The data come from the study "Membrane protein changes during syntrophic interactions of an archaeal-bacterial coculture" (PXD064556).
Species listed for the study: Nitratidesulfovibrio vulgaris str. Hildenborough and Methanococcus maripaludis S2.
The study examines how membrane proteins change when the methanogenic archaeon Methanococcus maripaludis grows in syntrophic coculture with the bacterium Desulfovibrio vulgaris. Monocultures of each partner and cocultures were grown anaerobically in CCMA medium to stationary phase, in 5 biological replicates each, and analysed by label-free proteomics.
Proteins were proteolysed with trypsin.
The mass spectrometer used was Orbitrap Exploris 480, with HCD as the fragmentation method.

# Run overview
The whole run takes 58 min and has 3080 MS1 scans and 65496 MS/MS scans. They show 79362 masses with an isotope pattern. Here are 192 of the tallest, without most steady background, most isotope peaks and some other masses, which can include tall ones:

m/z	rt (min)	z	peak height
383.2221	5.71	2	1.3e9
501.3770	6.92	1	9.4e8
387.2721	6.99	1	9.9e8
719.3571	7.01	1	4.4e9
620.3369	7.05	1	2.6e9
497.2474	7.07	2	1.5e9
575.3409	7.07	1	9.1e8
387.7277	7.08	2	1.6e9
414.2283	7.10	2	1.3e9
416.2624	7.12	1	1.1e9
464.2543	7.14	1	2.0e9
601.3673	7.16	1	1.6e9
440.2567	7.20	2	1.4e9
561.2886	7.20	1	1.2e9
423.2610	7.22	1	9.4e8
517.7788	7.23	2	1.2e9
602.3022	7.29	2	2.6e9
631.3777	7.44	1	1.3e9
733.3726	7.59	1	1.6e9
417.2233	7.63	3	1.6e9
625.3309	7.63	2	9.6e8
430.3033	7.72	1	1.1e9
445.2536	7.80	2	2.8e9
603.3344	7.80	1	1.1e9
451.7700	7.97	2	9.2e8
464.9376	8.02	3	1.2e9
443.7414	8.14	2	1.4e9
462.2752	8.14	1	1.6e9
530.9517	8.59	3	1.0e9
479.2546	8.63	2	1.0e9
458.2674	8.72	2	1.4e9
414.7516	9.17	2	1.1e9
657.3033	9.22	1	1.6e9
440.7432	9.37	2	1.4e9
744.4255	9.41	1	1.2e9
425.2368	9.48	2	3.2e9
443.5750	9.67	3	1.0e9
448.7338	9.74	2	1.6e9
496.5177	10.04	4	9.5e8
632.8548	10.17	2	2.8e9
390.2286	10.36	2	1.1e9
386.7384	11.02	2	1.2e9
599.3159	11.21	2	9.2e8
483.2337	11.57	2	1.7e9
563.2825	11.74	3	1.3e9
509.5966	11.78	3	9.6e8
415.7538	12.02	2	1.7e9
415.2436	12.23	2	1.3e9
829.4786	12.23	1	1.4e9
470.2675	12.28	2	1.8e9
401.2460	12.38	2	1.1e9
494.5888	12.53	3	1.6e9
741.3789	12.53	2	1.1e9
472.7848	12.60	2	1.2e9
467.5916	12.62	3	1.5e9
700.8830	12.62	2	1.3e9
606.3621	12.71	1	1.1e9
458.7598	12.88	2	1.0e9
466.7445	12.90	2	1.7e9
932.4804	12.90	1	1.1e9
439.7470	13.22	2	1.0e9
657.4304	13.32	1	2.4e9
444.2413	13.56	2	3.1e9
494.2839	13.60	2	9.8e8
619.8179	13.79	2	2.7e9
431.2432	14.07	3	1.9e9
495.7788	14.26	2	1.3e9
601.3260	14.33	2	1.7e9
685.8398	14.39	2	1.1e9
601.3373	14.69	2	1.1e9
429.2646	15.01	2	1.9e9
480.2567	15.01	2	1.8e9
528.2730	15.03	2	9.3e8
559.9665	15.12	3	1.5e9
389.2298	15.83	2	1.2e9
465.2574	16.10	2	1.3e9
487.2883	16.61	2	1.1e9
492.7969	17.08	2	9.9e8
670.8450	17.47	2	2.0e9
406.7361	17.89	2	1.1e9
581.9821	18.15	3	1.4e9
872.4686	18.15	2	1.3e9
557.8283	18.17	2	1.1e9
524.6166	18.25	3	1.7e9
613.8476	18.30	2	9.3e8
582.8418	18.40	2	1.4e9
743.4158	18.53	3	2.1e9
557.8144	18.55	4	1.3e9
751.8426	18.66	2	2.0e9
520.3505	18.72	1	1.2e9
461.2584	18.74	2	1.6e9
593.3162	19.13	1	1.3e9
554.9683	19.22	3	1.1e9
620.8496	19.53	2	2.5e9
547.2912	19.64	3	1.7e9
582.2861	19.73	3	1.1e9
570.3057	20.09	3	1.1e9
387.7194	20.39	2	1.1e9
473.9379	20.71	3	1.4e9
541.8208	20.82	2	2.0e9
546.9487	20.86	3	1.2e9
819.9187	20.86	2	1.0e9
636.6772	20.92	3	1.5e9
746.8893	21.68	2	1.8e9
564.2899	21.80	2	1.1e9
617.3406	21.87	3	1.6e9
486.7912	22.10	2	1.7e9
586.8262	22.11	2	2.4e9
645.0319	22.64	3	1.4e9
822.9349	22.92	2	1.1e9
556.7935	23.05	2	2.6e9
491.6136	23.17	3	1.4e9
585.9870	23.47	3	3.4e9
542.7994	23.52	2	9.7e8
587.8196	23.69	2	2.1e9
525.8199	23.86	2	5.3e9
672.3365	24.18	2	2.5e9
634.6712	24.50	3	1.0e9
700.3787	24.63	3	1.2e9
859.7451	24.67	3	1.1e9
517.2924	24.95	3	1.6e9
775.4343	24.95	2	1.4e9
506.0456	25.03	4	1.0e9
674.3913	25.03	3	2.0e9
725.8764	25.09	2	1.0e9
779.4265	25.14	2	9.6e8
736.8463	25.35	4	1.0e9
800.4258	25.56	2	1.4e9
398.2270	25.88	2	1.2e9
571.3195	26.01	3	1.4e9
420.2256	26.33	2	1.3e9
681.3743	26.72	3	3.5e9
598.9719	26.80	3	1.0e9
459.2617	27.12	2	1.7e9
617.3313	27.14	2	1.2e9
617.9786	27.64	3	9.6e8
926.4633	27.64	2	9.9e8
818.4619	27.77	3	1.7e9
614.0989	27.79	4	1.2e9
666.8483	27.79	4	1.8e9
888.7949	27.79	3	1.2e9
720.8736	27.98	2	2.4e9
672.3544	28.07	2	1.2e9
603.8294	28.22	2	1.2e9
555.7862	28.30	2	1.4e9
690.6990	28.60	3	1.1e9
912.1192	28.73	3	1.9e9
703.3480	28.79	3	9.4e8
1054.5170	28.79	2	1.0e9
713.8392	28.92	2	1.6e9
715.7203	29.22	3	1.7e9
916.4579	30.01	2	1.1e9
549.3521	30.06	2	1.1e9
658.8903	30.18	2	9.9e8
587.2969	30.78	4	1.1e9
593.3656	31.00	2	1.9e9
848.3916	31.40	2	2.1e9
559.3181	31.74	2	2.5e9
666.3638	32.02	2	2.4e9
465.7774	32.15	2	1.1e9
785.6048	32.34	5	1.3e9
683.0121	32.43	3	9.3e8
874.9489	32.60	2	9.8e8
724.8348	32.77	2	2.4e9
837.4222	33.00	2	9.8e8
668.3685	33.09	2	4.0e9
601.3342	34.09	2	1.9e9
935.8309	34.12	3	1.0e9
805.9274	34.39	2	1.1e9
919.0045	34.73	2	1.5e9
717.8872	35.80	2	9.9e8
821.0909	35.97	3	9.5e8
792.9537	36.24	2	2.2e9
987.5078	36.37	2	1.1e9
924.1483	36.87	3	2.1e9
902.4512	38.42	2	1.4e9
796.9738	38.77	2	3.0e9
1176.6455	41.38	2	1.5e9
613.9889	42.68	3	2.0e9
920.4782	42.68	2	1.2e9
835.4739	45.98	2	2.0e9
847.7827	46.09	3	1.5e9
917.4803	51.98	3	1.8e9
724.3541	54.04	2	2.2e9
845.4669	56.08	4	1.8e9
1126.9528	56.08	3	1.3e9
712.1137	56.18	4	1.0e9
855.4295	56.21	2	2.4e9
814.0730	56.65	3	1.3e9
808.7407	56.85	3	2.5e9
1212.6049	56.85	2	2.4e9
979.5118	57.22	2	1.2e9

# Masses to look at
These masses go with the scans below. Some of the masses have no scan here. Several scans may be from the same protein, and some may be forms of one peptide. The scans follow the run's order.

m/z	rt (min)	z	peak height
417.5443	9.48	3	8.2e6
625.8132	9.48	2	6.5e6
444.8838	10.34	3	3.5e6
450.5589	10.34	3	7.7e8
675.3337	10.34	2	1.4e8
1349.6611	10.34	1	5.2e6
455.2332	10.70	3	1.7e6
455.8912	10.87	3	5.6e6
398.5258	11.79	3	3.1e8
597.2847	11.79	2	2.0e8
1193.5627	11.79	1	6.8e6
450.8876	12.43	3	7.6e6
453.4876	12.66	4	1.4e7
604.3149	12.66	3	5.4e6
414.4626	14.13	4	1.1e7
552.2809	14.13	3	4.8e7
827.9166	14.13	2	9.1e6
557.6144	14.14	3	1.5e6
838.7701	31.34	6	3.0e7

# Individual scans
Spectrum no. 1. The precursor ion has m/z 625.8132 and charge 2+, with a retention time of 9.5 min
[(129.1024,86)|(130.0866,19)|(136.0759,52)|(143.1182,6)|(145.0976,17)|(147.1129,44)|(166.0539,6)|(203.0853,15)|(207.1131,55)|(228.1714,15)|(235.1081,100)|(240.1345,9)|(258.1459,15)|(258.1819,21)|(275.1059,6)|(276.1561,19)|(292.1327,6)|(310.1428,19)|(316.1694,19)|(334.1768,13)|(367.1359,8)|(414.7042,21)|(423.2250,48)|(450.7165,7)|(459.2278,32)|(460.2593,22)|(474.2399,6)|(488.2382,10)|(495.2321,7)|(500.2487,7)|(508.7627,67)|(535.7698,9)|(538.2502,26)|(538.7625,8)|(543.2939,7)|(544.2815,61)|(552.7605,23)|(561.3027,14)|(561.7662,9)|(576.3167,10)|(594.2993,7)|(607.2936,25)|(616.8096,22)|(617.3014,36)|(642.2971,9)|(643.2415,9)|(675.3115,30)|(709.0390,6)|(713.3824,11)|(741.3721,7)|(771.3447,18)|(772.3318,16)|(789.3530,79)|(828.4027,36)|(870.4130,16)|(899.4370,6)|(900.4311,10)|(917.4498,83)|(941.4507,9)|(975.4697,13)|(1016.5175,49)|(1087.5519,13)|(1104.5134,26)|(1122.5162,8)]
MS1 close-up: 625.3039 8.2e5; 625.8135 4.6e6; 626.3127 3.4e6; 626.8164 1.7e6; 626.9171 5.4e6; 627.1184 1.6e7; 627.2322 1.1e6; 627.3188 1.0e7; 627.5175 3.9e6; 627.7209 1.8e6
Likeliest peptide: YAVKNHDFEK, probability 99%
Fragment matches: 129.10 = y1-H2O | 130.09 = y1-NH3 | 136.08 = Y immonium | 147.11 = y1 | 207.11 = a2 | 228.17 = int(VK) | 235.11 = b2 | 258.15 = y2-H2O | 276.16 = y2 | 316.17 = b3-H2O | 334.18 = b3 | 367.14 = int(NHD) | 414.70 = b7(2+) | 423.23 = y3 | 450.72 = y7-NH3(2+) | 459.23 = y7(2+) | 488.24 = b8(2+) | 495.23 = int(KNHD) | 500.25 = y8-NH3(2+) | 508.76 = y8(2+) | 535.77 = y9-NH3(2+) | 538.25 = y4 | 544.28 = y9(2+) | 552.76 = b9(2+) | 576.32 = b5 | 616.81 = p-H2O(2+) | 617.30 = p-NH3(2+) | 675.31 = y5 | 771.34 = y6-H2O | 772.33 = y6-NH3 | 789.35 = y6 | 828.40 = b7 | 899.44 = y7-H2O | 900.43 = y7-NH3 | 917.45 = y7 | 975.47 = b8 | 1016.52 = y8 | 1087.55 = y9 | 1104.51 = b9

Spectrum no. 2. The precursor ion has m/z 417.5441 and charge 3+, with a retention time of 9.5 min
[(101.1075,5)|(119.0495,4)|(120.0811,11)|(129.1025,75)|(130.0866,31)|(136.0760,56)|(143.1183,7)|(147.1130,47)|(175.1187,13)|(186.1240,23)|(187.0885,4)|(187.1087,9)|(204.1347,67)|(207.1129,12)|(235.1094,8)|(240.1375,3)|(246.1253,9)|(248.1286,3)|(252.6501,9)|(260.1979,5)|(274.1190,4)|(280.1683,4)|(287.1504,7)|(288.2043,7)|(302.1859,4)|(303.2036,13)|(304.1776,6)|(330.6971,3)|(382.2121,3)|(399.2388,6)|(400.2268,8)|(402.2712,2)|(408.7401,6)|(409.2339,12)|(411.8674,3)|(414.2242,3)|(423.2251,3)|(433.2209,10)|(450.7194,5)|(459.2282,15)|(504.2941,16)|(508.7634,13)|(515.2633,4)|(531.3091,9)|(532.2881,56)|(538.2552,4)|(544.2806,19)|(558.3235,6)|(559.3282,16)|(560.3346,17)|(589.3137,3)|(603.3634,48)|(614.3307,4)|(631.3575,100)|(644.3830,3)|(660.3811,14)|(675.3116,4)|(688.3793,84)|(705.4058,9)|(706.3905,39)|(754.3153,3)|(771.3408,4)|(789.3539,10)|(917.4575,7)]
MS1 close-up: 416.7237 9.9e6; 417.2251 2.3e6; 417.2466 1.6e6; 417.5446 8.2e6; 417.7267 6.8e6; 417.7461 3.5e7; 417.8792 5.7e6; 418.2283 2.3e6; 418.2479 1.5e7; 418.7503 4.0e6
The same neutral mass as scan 1, in a different charge state and at about the same time. Recurring here: scan 1's y3, y4, y5, y6, y7, y7(2+), y8(2+) and y9(2+).
Likeliest peptide: YAVKNHDFEK, probability 99%
Fragment matches: 101.11 = K immonium | 120.08 = F immonium | 129.10 = y1-H2O | 130.09 = y1-NH3 | 136.08 = Y immonium | 147.11 = y1 | 207.11 = a2 | 235.11 = b2 | 411.87 = p-NH3(3+) | 423.23 = y3 | 450.72 = y7-NH3(2+) | 459.23 = y7(2+) | 508.76 = y8(2+) | 538.26 = y4 | 544.28 = y9(2+) | 675.31 = y5 | 771.34 = y6-H2O | 789.35 = y6 | 917.46 = y7

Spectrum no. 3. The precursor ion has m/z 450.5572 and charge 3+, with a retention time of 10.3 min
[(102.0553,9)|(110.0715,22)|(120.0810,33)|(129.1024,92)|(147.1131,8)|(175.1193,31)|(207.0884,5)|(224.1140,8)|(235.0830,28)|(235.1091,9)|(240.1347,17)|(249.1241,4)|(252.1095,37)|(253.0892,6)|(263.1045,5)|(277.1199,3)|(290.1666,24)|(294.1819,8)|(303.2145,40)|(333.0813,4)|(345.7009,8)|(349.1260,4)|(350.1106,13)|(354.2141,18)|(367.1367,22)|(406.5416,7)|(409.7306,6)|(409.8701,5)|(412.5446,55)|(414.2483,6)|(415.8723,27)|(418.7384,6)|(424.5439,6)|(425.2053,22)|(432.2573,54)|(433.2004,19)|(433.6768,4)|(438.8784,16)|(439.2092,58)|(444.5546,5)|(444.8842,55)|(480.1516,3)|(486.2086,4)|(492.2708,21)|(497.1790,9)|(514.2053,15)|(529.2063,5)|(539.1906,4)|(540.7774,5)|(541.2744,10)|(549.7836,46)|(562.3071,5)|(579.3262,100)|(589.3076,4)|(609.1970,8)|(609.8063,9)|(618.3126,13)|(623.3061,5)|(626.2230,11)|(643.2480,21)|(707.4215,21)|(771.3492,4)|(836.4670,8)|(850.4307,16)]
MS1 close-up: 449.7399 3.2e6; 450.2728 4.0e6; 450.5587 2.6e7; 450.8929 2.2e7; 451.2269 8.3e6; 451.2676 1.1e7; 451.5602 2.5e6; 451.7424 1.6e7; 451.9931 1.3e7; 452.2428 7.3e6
Likeliest peptide: NHDFEKFEKR, probability 90%
Fragment matches: 102.06 = E immonium | 110.07 = H immonium | 120.08 = F immonium | 175.12 = y1 | 224.11 = a2 | 235.08 = b2-NH3 | 235.11 = int(DF-CO) | 249.12 = int(FE-CO) | 252.11 = b2 | 263.10 = int(DF) | 277.12 = int(FE) | 290.17 = y4(2+) | 303.21 = y2 | 345.70 = y5-NH3(2+) | 349.13 = b3-H2O | 350.11 = b3-NH3 | 354.21 = y5(2+) | 367.14 = b3 | 409.73 = y6-H2O(2+) | 412.54 = y9(3+) | 414.25 = y3-H2O | 418.74 = y6(2+) | 432.26 = y3 | 444.55 = p-H2O(3+) | 444.88 = p-NH3(3+) | 486.21 = a4 | 492.27 = y7(2+) | 497.18 = b4-NH3 | 514.21 = b4 | 529.21 = int(HDFE) | 540.78 = y8-H2O(2+) | 541.27 = y8-NH3(2+) | 549.78 = y8(2+) | 579.33 = y4 | 618.31 = y9(2+) | 626.22 = b5-NH3 | 643.25 = b5 | 707.42 = y5 | 771.35 = b6 | 836.47 = y6

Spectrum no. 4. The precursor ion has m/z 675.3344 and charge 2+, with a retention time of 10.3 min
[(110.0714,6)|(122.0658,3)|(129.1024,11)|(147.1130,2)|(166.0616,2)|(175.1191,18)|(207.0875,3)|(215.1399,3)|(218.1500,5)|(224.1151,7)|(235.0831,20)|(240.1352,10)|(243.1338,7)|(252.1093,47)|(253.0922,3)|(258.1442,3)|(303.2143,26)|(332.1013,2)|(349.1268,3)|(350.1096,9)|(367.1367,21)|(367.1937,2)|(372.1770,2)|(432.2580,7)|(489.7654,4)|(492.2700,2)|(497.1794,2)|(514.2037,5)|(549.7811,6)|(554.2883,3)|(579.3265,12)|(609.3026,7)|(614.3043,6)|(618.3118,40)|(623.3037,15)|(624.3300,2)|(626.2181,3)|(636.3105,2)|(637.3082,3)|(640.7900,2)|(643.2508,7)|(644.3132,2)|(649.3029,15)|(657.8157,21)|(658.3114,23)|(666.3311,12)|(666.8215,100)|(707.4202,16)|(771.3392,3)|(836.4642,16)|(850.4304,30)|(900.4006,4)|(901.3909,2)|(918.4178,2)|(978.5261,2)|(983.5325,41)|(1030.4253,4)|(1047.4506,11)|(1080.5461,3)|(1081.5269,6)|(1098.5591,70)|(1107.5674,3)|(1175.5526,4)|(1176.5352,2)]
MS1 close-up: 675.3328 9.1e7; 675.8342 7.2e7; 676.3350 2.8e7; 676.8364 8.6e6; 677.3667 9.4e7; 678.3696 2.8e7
Same neutral mass as scan 3, at another charge and at about the same time. The peaks in common include scan 3's y2, y3, y4, y5, y6, y7(2+), y8(2+) and y9(2+).
Likeliest peptide: NHDFEKFEKR, probability 99%
Fragment matches: 110.07 = H immonium | 175.12 = y1 | 224.12 = a2 | 235.08 = b2-NH3 | 240.14 = int(EK-H2O) | 252.11 = b2 | 253.09 = int(HD) | 258.14 = int(EK) | 303.21 = y2 | 349.13 = b3-H2O | 350.11 = b3-NH3 | 367.14 = b3 | 432.26 = y3 | 492.27 = y7(2+) | 497.18 = b4-NH3 | 514.20 = b4 | 549.78 = y8(2+) | 579.33 = y4 | 609.30 = y9-H2O(2+) | 618.31 = y9(2+) | 626.22 = b5-NH3 | 643.25 = b5 | 666.33 = p-H2O(2+) | 666.82 = p-NH3(2+) | 707.42 = y5 | 771.34 = b6 | 836.46 = y6 | 900.40 = b7-H2O | 901.39 = b7-NH3 | 918.42 = b7 | 983.53 = y7 | 1030.43 = b8-NH3 | 1047.45 = b8 | 1080.55 = y8-H2O | 1081.53 = y8-NH3 | 1098.56 = y8 | 1175.55 = b9
Further peaks fit a co-eluting peptide: IEEKPEGSYVAK/2 at m/z 675.35, with 147.11 = y1 | 218.15 = y2 | 243.13 = b2 | 372.18 = b3 | 850.43 = y8 | 978.53 = y9 | 1107.57 = y10

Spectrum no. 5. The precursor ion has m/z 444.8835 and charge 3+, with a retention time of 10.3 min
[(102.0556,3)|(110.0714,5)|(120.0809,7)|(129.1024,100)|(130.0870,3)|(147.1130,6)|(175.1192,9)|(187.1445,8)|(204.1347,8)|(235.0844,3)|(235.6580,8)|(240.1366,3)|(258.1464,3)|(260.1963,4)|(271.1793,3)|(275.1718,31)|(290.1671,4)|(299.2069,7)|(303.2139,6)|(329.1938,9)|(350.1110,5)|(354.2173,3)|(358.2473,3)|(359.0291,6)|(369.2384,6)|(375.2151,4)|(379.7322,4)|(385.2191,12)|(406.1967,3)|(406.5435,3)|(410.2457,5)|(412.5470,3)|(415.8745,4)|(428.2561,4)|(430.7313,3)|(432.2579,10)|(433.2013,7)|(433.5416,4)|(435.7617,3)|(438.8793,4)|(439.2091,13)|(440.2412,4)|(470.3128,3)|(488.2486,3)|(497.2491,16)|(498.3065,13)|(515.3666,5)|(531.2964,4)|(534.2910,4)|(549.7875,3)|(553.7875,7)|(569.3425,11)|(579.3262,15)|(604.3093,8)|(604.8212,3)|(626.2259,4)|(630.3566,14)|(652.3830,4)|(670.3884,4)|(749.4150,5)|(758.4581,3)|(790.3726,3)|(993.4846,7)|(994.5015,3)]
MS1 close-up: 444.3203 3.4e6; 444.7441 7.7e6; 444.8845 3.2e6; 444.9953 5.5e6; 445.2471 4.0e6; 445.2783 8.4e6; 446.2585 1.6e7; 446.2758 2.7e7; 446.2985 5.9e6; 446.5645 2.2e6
Relative to scan 3, the neutral mass is about 17.02 Da lighter. Recurring here: scan 3's y1, y2, y3, y4, y4(2+), y5(2+), y8(2+) and y9(3+). Moved by the same mass: scan 3's b2 to 235.08, b3 to 350.11, b5 to 626.23.
Likeliest peptide: N[Ammonia-loss]HDFEKFEKR, probability 75%; anything else, probability 25%
Fragment matches: 102.06 = E immonium | 110.07 = H immonium | 120.08 = F immonium | 175.12 = y1 | 235.08 = b2 | 290.17 = y4(2+) | 303.21 = y2 | 350.11 = b3 | 354.22 = y5(2+) | 412.55 = y9(3+) | 432.26 = y3 | 438.88 = p-H2O(3+) | 439.21 = p-NH3(3+) | 549.79 = y8(2+) | 579.33 = y4 | 626.23 = b5

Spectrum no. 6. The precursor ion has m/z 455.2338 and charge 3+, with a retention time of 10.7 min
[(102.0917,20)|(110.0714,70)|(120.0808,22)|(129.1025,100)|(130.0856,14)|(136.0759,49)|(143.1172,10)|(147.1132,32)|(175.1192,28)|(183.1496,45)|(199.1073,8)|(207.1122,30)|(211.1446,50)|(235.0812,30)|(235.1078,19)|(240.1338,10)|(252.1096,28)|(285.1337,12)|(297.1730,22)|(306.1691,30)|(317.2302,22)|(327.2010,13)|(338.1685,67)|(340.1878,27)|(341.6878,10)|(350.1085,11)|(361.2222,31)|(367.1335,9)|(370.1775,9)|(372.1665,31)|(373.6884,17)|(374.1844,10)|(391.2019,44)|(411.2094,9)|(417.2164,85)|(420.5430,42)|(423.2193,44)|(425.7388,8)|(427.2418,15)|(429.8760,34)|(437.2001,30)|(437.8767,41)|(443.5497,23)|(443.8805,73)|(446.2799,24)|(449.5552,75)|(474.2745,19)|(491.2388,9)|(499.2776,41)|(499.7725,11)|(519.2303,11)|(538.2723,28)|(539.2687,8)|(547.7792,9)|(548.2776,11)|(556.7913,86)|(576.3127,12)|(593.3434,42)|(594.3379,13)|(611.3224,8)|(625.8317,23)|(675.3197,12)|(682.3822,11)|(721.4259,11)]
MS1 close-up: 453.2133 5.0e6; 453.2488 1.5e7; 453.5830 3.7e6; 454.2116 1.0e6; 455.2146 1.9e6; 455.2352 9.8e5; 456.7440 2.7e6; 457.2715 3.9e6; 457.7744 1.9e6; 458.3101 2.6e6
Relative to scan 4, this peptide measures about 14.03 Da heavier. Shared peaks include scan 4's b2, b3 and y1. Shifted by that mass, divided by the ion's charge: that scan's y4 to 593.34, y7(2+) to 499.28, y8(2+) to 556.79.
Likeliest peptide: NHDFEKFEK[Methyl]R, probability 85%; anything else, probability 15%
Fragment matches: 110.07 = H immonium | 120.08 = F immonium | 175.12 = y1 | 235.08 = b2-NH3 | 252.11 = b2 | 297.17 = y4(2+) | 317.23 = y2 | 350.11 = b3-NH3 | 361.22 = y5(2+) | 367.13 = b3 | 417.22 = y9(3+) | 425.74 = y6(2+) | 449.56 = p-NH3(3+) | 499.28 = y7(2+) | 547.78 = y8-H2O(2+) | 548.28 = y8-NH3(2+) | 556.79 = y8(2+) | 576.31 = y4-NH3 | 593.34 = y4

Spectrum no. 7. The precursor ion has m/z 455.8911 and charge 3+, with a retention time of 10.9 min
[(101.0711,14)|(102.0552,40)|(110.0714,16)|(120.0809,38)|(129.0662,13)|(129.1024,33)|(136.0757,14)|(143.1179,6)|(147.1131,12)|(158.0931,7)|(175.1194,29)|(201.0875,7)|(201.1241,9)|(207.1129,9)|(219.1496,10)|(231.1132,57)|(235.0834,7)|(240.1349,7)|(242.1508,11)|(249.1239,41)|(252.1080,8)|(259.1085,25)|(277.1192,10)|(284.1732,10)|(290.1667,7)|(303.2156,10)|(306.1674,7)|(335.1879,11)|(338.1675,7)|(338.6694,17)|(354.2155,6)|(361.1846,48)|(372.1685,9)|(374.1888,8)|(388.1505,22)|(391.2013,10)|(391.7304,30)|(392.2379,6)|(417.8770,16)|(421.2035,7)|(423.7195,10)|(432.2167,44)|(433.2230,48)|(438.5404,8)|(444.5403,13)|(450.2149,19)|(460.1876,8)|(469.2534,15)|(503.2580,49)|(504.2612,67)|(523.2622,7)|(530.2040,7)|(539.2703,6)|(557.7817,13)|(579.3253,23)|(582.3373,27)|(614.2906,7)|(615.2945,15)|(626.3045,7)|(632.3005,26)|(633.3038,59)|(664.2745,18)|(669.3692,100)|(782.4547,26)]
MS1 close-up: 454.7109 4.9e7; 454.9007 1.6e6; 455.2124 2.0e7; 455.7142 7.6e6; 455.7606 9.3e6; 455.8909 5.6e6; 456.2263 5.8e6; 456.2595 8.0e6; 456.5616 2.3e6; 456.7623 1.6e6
Likeliest peptide: none found

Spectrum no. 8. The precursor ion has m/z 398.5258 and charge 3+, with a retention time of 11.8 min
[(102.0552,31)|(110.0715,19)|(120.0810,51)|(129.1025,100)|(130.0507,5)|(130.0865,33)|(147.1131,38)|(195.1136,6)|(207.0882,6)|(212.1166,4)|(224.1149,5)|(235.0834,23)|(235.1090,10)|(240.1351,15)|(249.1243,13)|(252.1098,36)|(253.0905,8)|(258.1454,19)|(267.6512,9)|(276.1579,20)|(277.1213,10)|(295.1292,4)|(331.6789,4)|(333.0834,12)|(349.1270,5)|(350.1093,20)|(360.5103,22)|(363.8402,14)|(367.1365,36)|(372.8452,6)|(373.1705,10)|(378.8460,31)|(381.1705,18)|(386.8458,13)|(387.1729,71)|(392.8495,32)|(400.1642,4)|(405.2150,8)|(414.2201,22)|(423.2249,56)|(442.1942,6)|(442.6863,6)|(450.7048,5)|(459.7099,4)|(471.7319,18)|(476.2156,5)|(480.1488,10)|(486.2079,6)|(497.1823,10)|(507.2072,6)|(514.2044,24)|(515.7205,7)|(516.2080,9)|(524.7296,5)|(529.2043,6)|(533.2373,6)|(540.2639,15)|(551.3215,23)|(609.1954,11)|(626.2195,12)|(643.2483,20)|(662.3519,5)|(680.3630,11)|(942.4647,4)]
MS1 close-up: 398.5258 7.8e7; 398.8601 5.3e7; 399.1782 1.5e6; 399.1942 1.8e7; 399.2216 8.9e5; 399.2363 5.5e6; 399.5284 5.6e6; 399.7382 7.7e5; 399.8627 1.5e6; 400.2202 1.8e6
Against scan 3, this peptide measures about 156.09 Da lighter. Recurring here: that scan's b2, b3, b4 and b5. Moved by the same mass, divided by the ion's charge: that scan's y3 to 276.16 (y2 here), y4 to 423.22 (y3 here), y4(2+) to 212.12 (y3(2+) here), y5 to 551.32 (y4 here), y6 to 680.36 (y5 here).
Likeliest peptide: NHDFEKFEK, probability 99%
Fragment matches: 102.06 = E immonium | 110.07 = H immonium | 120.08 = F immonium | 129.10 = y1-H2O | 130.09 = y1-NH3 | 147.11 = y1 | 212.12 = y3(2+) | 224.11 = a2 | 235.08 = b2-NH3 | 249.12 = int(FE-CO) | 252.11 = b2 | 258.15 = y2-H2O | 267.65 = y4-NH3(2+) | 276.16 = y2 | 277.12 = int(FE) | 331.68 = y5-H2O(2+) | 349.13 = b3-H2O | 350.11 = b3-NH3 | 360.51 = y8(3+) | 367.14 = b3 | 392.85 = p-NH3(3+) | 400.16 = int(HDF) | 405.22 = y3-H2O | 414.22 = y6(2+) | 423.22 = y3 | 450.70 = b7-H2O(2+) | 459.71 = b7(2+) | 471.73 = y7(2+) | 486.21 = a4 | 497.18 = b4-NH3 | 514.20 = b4 | 515.72 = b8-NH3(2+) | 529.20 = int(HDFE) | 540.26 = y8(2+) | 551.32 = y4 | 626.22 = b5-NH3 | 643.25 = b5 | 662.35 = y5-H2O | 680.36 = y5 | 942.46 = y7

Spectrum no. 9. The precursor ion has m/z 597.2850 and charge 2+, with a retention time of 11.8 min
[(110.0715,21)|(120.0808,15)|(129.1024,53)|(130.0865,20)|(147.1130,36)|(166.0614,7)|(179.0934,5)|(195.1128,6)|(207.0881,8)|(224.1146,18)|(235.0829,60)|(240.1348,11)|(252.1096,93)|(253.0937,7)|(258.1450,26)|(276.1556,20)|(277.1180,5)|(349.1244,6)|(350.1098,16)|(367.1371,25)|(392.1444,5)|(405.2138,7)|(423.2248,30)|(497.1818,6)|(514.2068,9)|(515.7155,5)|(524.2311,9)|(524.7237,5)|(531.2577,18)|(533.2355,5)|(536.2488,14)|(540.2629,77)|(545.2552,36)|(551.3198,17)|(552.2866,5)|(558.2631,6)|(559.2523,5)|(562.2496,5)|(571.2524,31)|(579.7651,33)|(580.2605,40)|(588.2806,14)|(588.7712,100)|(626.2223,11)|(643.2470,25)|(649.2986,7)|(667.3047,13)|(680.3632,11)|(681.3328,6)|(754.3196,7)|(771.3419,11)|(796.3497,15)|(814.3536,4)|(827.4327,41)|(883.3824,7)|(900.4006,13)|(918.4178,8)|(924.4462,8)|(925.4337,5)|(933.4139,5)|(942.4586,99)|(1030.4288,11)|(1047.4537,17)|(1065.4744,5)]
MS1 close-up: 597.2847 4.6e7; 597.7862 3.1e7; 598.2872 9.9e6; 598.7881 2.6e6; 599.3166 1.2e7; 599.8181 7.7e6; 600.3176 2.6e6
The same neutral mass as scan 8, in a different charge state and at about the same time. Shared peaks include that scan's b5, y1, y2, y3, y4, y5, y7 and y8(2+).
Likeliest peptide: NHDFEKFEK, probability 99%
Fragment matches: 110.07 = H immonium | 120.08 = F immonium | 129.10 = y1-H2O | 130.09 = y1-NH3 | 147.11 = y1 | 224.11 = a2 | 235.08 = b2-NH3 | 252.11 = b2 | 253.09 = int(HD) | 258.15 = y2-H2O | 276.16 = y2 | 277.12 = int(FE) | 349.12 = b3-H2O | 350.11 = b3-NH3 | 367.14 = b3 | 392.14 = int(DFE) | 405.21 = y3-H2O | 423.22 = y3 | 497.18 = b4-NH3 | 514.21 = b4 | 515.72 = b8-NH3(2+) | 524.23 = b8(2+) | 531.26 = y8-H2O(2+) | 540.26 = y8(2+) | 551.32 = y4 | 552.29 = int(FEKF) | 588.28 = p-H2O(2+) | 588.77 = p-NH3(2+) | 626.22 = b5-NH3 | 643.25 = b5 | 680.36 = y5 | 754.32 = b6-NH3 | 771.34 = b6 | 827.43 = y6 | 900.40 = b7-H2O | 918.42 = b7 | 924.45 = y7-H2O | 925.43 = y7-NH3 | 942.46 = y7 | 1030.43 = b8-NH3 | 1047.45 = b8

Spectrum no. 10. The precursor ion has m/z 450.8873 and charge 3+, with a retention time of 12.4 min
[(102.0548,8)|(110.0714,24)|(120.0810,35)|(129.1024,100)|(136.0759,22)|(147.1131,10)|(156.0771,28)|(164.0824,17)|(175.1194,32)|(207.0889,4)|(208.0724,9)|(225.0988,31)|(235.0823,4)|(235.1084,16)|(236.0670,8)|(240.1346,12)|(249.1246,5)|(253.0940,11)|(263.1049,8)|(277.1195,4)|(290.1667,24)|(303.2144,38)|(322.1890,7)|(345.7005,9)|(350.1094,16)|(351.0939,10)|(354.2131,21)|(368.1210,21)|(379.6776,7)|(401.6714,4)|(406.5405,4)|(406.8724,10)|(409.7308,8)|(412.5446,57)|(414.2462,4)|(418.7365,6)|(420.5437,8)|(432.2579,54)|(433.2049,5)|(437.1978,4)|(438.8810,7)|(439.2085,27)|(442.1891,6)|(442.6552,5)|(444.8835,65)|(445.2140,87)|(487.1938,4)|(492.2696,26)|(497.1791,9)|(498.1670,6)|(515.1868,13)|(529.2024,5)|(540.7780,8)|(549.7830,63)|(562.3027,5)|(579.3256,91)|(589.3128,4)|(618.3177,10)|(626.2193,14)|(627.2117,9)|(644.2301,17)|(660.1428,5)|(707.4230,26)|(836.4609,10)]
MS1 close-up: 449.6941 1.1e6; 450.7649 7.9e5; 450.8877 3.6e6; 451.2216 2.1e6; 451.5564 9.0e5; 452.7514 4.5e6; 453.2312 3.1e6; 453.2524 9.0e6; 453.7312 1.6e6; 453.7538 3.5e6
Relative to scan 4, the neutral mass is about 0.99 Da heavier. The peaks in common include that scan's y2, y3, y4, y5, y6, y7(2+), y8(2+) and y9(2+). Shifted by that mass: scan 4's b2 to 253.09, b3 to 368.12, b4 to 515.19, b5 to 644.23.
Likeliest peptide: N[Deamidated]HDFEKFEKR, probability 99%
Fragment matches: 102.05 = E immonium | 110.07 = H immonium | 120.08 = F immonium | 175.12 = y1 | 225.10 = a2 | 235.08 = b2-H2O | 235.11 = int(DF-CO) | 236.07 = b2-NH3 | 249.12 = int(FE-CO) | 253.09 = b2 | 263.10 = int(DF) | 277.12 = int(FE) | 290.17 = y4(2+) | 303.21 = y2 | 345.70 = y5-NH3(2+) | 350.11 = b3-H2O | 351.09 = b3-NH3 | 354.21 = y5(2+) | 368.12 = b3 | 409.73 = y6-H2O(2+) | 412.54 = y9(3+) | 414.25 = y3-H2O | 418.74 = y6(2+) | 432.26 = y3 | 444.88 = p-H2O(3+) | 445.21 = p-NH3(3+) | 487.19 = a4 | 492.27 = y7(2+) | 497.18 = b4-H2O | 498.17 = b4-NH3 | 515.19 = b4 | 529.20 = int(HDFE) | 540.78 = y8-H2O(2+) | 549.78 = y8(2+) | 562.30 = y4-NH3 | 579.33 = y4 | 618.32 = y9(2+) | 626.22 = b5-H2O | 627.21 = b5-NH3 | 644.23 = b5 | 707.42 = y5 | 836.46 = y6

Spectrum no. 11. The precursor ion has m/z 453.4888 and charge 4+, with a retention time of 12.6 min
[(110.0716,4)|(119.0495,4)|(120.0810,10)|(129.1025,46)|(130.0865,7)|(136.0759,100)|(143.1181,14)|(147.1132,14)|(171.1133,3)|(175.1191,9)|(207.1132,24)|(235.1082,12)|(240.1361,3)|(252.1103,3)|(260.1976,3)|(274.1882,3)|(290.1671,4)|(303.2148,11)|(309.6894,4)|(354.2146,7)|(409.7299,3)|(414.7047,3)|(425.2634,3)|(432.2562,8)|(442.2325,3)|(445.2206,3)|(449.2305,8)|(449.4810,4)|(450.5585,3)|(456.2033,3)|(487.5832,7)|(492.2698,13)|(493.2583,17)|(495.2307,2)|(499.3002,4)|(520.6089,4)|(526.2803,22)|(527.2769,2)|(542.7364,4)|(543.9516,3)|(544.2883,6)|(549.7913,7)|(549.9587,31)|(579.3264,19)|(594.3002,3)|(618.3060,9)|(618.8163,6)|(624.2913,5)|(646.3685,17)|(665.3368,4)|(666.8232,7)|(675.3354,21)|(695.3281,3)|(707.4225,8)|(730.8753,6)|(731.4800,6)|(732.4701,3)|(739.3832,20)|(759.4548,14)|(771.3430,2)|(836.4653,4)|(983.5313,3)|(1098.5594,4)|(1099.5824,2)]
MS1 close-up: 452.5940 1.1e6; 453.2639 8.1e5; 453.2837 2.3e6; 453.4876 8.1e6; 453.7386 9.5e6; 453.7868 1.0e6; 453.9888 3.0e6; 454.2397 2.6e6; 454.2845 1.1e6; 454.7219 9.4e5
Against scan 4, this peptide measures about 461.27 Da heavier. The peaks in common include that scan's y2, y3, y4, y5, y6, y7, y7(2+) and y8.
Likeliest peptide: YAVKNHDFEKFEKR, probability 99%
Fragment matches: 110.07 = H immonium | 120.08 = F immonium | 136.08 = Y immonium | 143.12 = int(AV-CO) | 171.11 = int(AV) | 175.12 = y1 | 207.11 = a2 | 235.11 = b2 | 252.11 = int(NH) | 290.17 = y4(2+) | 303.21 = y2 | 354.21 = y5(2+) | 409.73 = y6-H2O(2+) | 414.70 = b7(2+) | 432.26 = y3 | 449.23 = p-NH3(4+) | 449.48 = p-NH3(4+) M+1 | 450.56 = y10(3+) | 492.27 = y7(2+) | 493.26 = y11(3+) | 495.23 = int(KNHD) | 526.28 = y12(3+) | 549.96 = y13(3+) | 579.33 = y4 | 666.82 = y10-NH3(2+) | 675.34 = y10(2+) | 707.42 = y5 | 730.88 = y11-NH3(2+) | 739.38 = y11(2+) | 836.47 = y6 | 983.53 = y7 | 1098.56 = y8

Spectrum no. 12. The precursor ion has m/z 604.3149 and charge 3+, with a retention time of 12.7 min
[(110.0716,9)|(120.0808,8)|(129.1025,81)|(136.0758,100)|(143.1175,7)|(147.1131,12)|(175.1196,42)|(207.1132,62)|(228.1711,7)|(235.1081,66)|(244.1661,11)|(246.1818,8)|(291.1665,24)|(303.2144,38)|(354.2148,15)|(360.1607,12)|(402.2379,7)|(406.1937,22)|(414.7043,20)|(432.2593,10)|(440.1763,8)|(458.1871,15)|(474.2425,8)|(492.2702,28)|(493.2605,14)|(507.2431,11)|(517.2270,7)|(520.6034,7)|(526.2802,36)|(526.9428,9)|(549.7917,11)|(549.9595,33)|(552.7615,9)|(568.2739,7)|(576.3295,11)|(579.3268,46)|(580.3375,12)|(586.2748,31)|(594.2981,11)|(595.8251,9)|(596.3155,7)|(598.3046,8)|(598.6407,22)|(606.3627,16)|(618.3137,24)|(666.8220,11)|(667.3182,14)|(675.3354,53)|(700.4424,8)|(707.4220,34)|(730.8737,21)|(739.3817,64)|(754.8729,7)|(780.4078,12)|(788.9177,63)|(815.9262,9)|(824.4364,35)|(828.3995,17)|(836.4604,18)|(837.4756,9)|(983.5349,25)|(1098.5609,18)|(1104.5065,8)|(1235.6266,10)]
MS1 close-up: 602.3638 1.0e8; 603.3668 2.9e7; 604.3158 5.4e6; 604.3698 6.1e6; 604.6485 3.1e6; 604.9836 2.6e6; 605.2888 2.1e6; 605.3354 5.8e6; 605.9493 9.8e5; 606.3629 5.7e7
Same neutral mass as scan 11, at another charge and at about the same time. Recurring here: scan 11's y7, y7(2+), y8, y10(2+), y11(2+), y11(3+), y12(3+) and y13(3+).
Likeliest peptide: YAVKNHDFEKFEKR, probability 99%
Fragment matches: 110.07 = H immonium | 120.08 = F immonium | 136.08 = Y immonium | 175.12 = y1 | 207.11 = a2 | 228.17 = int(VK) | 235.11 = b2 | 303.21 = y2 | 354.21 = y5(2+) | 406.19 = b7-NH3(2+) | 414.70 = b7(2+) | 432.26 = y3 | 492.27 = y7(2+) | 493.26 = y11(3+) | 526.28 = y12(3+) | 549.96 = y13(3+) | 552.76 = b9(2+) | 579.33 = y4 | 598.64 = p-NH3(3+) | 618.31 = y9(2+) | 666.82 = y10-NH3(2+) | 667.32 = y10-NH3(2+) M+1 | 675.34 = y10(2+) | 707.42 = y5 | 730.87 = y11-NH3(2+) | 739.38 = y11(2+) | 780.41 = y12-NH3(2+) | 788.92 = y12(2+) | 815.93 = y13-NH3(2+) | 824.44 = y13(2+) | 828.40 = b7 | 836.46 = y6 | 983.53 = y7 | 1098.56 = y8 | 1104.51 = b9 | 1235.63 = y9

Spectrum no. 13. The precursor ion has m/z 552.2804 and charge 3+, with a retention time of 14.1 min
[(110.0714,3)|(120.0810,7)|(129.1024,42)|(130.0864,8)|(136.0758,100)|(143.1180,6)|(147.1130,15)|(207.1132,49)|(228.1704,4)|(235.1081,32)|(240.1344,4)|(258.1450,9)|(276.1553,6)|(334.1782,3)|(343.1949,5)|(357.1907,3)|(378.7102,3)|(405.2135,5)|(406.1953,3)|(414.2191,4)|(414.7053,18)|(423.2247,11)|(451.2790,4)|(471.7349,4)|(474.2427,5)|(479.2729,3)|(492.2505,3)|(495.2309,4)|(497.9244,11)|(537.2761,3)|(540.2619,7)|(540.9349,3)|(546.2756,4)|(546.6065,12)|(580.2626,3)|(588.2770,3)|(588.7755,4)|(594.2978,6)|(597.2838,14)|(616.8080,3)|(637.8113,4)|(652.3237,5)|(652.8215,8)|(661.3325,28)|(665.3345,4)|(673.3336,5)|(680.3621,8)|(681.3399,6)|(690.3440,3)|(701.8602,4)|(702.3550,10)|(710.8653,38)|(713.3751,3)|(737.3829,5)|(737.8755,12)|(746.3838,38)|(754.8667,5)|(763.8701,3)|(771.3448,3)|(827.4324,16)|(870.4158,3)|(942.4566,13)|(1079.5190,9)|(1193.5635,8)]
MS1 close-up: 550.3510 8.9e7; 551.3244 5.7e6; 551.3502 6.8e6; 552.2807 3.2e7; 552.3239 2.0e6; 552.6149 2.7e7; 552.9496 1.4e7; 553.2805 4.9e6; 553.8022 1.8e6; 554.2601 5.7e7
Relative to scan 12, this peptide measures about 156.10 Da lighter. Shared peaks include scan 12's b2 and b7(2+). Moved by the same mass: scan 12's y2 to 147.11 (y1 here), y3 to 276.16 (y2 here), y4 to 423.22 (y3 here), y6 to 680.36 (y5 here), y7 to 827.43 (y6 here).
Likeliest peptide: YAVKNHDFEKFEK, probability 99%
Fragment matches: 110.07 = H immonium | 120.08 = F immonium | 129.10 = y1-H2O | 130.09 = y1-NH3 | 136.08 = Y immonium | 147.11 = y1 | 207.11 = a2 | 228.17 = int(VK) | 235.11 = b2 | 258.15 = y2-H2O | 276.16 = y2 | 334.18 = b3 | 357.19 = b6(2+) | 405.21 = y3-H2O | 406.20 = y3-NH3 | 414.22 = y6(2+) | 414.71 = b7(2+) | 423.22 = y3 | 471.73 = y7(2+) | 474.24 = y11(3+) | 479.27 = int(VKNH) | 495.23 = int(KNHD) | 497.92 = y12(3+) | 540.26 = y8(2+) | 546.28 = p-H2O(3+) | 546.61 = p-NH3(3+) | 588.28 = y9-H2O(2+) | 588.78 = y9-NH3(2+) | 597.28 = y9(2+) | 616.81 = b10(2+) | 652.32 = y10-H2O(2+) | 652.82 = y10-NH3(2+) | 661.33 = y10(2+) | 680.36 = y5 | 681.34 = b11-H2O(2+) | 690.34 = b11(2+) | 701.86 = y11-H2O(2+) | 702.36 = y11-NH3(2+) | 710.87 = y11(2+) | 713.38 = b6 | 737.38 = y12-H2O(2+) | 737.88 = y12-NH3(2+) | 746.38 = y12(2+) | 754.87 = b12(2+) | 827.43 = y6 | 942.46 = y7 | 1079.52 = y8 | 1193.56 = y9

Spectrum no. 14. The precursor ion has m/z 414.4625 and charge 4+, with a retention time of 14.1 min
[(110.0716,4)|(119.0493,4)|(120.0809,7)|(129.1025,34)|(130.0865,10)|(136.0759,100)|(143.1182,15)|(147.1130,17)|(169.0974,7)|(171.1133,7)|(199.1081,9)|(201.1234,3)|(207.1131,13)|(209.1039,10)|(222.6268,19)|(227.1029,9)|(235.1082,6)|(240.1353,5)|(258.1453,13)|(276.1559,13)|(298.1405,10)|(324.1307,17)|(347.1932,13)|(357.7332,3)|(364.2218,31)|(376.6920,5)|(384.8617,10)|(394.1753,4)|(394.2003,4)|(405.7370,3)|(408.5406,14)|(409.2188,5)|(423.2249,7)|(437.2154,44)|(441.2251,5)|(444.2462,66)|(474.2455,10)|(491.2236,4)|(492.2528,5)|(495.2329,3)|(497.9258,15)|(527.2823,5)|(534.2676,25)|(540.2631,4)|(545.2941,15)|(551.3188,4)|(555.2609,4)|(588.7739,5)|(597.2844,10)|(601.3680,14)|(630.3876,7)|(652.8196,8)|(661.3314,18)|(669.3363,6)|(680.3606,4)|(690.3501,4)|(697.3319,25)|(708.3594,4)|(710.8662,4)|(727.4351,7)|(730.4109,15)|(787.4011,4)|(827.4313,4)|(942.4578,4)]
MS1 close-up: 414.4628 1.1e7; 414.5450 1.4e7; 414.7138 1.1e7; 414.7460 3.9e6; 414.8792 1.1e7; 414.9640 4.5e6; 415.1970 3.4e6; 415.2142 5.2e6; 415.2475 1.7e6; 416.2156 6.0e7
The same neutral mass as scan 13, in a different charge state and at about the same time. Recurring here: that scan's y6, y7, y8(2+), y9(2+), y10(2+), y11(2+), y11(3+) and y12(3+).
Likeliest peptide: YAVKNHDFEKFEK, probability 99%
Fragment matches: 110.07 = H immonium | 120.08 = F immonium | 129.10 = y1-H2O | 130.09 = y1-NH3 | 136.08 = Y immonium | 147.11 = y1 | 207.11 = a2 | 235.11 = b2 | 258.15 = y2-H2O | 276.16 = y2 | 423.22 = y3 | 441.23 = y10(3+) | 474.25 = y11(3+) | 495.23 = int(KNHD) | 497.93 = y12(3+) | 540.26 = y8(2+) | 551.32 = y4 | 588.77 = y9-NH3(2+) | 597.28 = y9(2+) | 652.82 = y10-NH3(2+) | 661.33 = y10(2+) | 680.36 = y5 | 710.87 = y11(2+) | 827.43 = y6 | 942.46 = y7
Further peaks fit a co-eluting peptide: AHDLPYTPAEK/3 at m/z 414.54, with 209.10 = b2 | 324.13 = b3 | 347.19 = y3 | 437.22 = b4 | 444.25 = y4 | 534.27 = b5 | 545.29 = y5 | 697.33 = b6 | 708.36 = y6

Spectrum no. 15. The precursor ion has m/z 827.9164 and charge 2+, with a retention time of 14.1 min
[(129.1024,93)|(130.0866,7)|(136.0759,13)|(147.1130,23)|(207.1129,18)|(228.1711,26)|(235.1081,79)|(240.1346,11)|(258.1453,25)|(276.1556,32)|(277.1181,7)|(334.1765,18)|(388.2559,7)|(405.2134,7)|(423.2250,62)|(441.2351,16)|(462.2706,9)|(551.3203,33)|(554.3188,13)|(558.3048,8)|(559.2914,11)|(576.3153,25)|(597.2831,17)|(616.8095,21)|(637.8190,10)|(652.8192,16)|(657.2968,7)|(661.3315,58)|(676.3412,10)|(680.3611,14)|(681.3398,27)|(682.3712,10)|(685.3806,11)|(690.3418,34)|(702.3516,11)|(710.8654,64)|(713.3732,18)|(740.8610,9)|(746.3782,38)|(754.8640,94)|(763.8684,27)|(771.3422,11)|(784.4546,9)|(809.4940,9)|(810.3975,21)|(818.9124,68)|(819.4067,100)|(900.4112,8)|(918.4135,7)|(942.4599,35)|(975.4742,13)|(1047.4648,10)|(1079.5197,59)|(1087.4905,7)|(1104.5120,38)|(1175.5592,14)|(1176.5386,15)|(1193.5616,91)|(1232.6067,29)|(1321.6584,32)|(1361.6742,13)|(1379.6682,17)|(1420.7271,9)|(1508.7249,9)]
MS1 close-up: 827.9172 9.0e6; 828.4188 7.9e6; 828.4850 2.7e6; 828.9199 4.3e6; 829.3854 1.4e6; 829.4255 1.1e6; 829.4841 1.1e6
The same neutral mass as scan 13, in a different charge state and at about the same time. Recurring here: scan 13's y5, y7, y8, y9, y9(2+), y10(2+), y11(2+) and y12(2+).
Likeliest peptide: YAVKNHDFEKFEK, probability 99%
Fragment matches: 129.10 = y1-H2O | 130.09 = y1-NH3 | 136.08 = Y immonium | 147.11 = y1 | 207.11 = a2 | 228.17 = int(VK) | 235.11 = b2 | 258.15 = y2-H2O | 276.16 = y2 | 277.12 = int(FE) | 334.18 = b3 | 405.21 = y3-H2O | 423.23 = y3 | 462.27 = b4 | 551.32 = y4 | 558.30 = b5-H2O | 559.29 = b5-NH3 | 576.32 = b5 | 597.28 = y9(2+) | 616.81 = b10(2+) | 652.82 = y10-NH3(2+) | 661.33 = y10(2+) | 680.36 = y5 | 681.34 = b11-H2O(2+) | 685.38 = a6 | 690.34 = b11(2+) | 702.35 = y11-NH3(2+) | 710.87 = y11(2+) | 713.37 = b6 | 746.38 = y12(2+) | 754.86 = b12(2+) | 810.40 = b7-H2O | 818.91 = p-H2O(2+) | 819.41 = p-NH3(2+) | 942.46 = y7 | 975.47 = b8 | 1079.52 = y8 | 1087.49 = b9-NH3 | 1104.51 = b9 | 1175.56 = y9-H2O | 1176.54 = y9-NH3 | 1193.56 = y9 | 1232.61 = b10 | 1321.66 = y10 | 1361.67 = b11-H2O | 1379.67 = b11 | 1420.73 = y11 | 1508.72 = b12

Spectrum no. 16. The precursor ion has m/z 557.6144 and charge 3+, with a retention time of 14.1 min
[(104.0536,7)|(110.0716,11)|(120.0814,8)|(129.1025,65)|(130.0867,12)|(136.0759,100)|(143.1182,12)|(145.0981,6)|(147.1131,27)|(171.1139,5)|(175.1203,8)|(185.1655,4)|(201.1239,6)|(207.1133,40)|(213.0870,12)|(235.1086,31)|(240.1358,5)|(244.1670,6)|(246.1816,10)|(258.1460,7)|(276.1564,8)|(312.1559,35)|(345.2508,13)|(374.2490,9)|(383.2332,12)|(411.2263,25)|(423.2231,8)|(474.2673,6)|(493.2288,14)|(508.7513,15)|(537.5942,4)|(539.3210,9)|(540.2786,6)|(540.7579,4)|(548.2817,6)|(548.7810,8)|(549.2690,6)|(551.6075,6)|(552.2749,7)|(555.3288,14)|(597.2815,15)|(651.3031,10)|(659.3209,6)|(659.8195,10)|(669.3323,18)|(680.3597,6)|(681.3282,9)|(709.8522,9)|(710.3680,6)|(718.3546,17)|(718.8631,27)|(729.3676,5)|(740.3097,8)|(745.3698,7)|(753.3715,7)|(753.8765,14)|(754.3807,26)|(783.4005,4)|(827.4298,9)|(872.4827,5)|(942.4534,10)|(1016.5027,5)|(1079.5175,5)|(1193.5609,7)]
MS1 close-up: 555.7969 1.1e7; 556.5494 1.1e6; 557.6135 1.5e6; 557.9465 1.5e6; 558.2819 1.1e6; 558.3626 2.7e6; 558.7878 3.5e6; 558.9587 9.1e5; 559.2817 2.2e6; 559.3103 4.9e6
Likeliest peptide: unassigned

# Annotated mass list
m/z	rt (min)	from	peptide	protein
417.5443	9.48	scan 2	YAVKNHDFEK	rps8
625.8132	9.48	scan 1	YAVKNHDFEK	rps8
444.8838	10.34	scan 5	N[Ammonia-loss]HDFEKFEKR (uncertain)	rps8, if the peptide is right
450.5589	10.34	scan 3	NHDFEKFEKR	rps8
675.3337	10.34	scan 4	NHDFEKFEKR	rps8
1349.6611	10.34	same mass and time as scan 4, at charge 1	NHDFEKFEKR	rps8
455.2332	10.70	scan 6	NHDFEKFEK[Methyl]R	rps8
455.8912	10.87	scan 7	unknown	-
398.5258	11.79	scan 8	NHDFEKFEK	rps8
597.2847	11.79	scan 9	NHDFEKFEK	rps8
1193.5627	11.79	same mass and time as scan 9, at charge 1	NHDFEKFEK	rps8
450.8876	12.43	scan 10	N[Deamidated]HDFEKFEKR	rps8
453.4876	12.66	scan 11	YAVKNHDFEKFEKR	rps8
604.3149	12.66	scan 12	YAVKNHDFEKFEKR	rps8
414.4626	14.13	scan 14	YAVKNHDFEKFEK	rps8
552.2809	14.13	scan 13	YAVKNHDFEKFEK	rps8
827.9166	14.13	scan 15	YAVKNHDFEKFEK	rps8
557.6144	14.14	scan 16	unknown	-
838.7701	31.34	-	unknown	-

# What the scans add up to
- Scans 1, 2, 3, 4, 6, 8, 9, 10, 11, 12, 13, 14 and 15: 5 peptides of Small ribosomal subunit protein uS8 (rps8, Q6LXD8). These scans cover residues 79-92 of its 130 residues. Scan 5 may belong here too.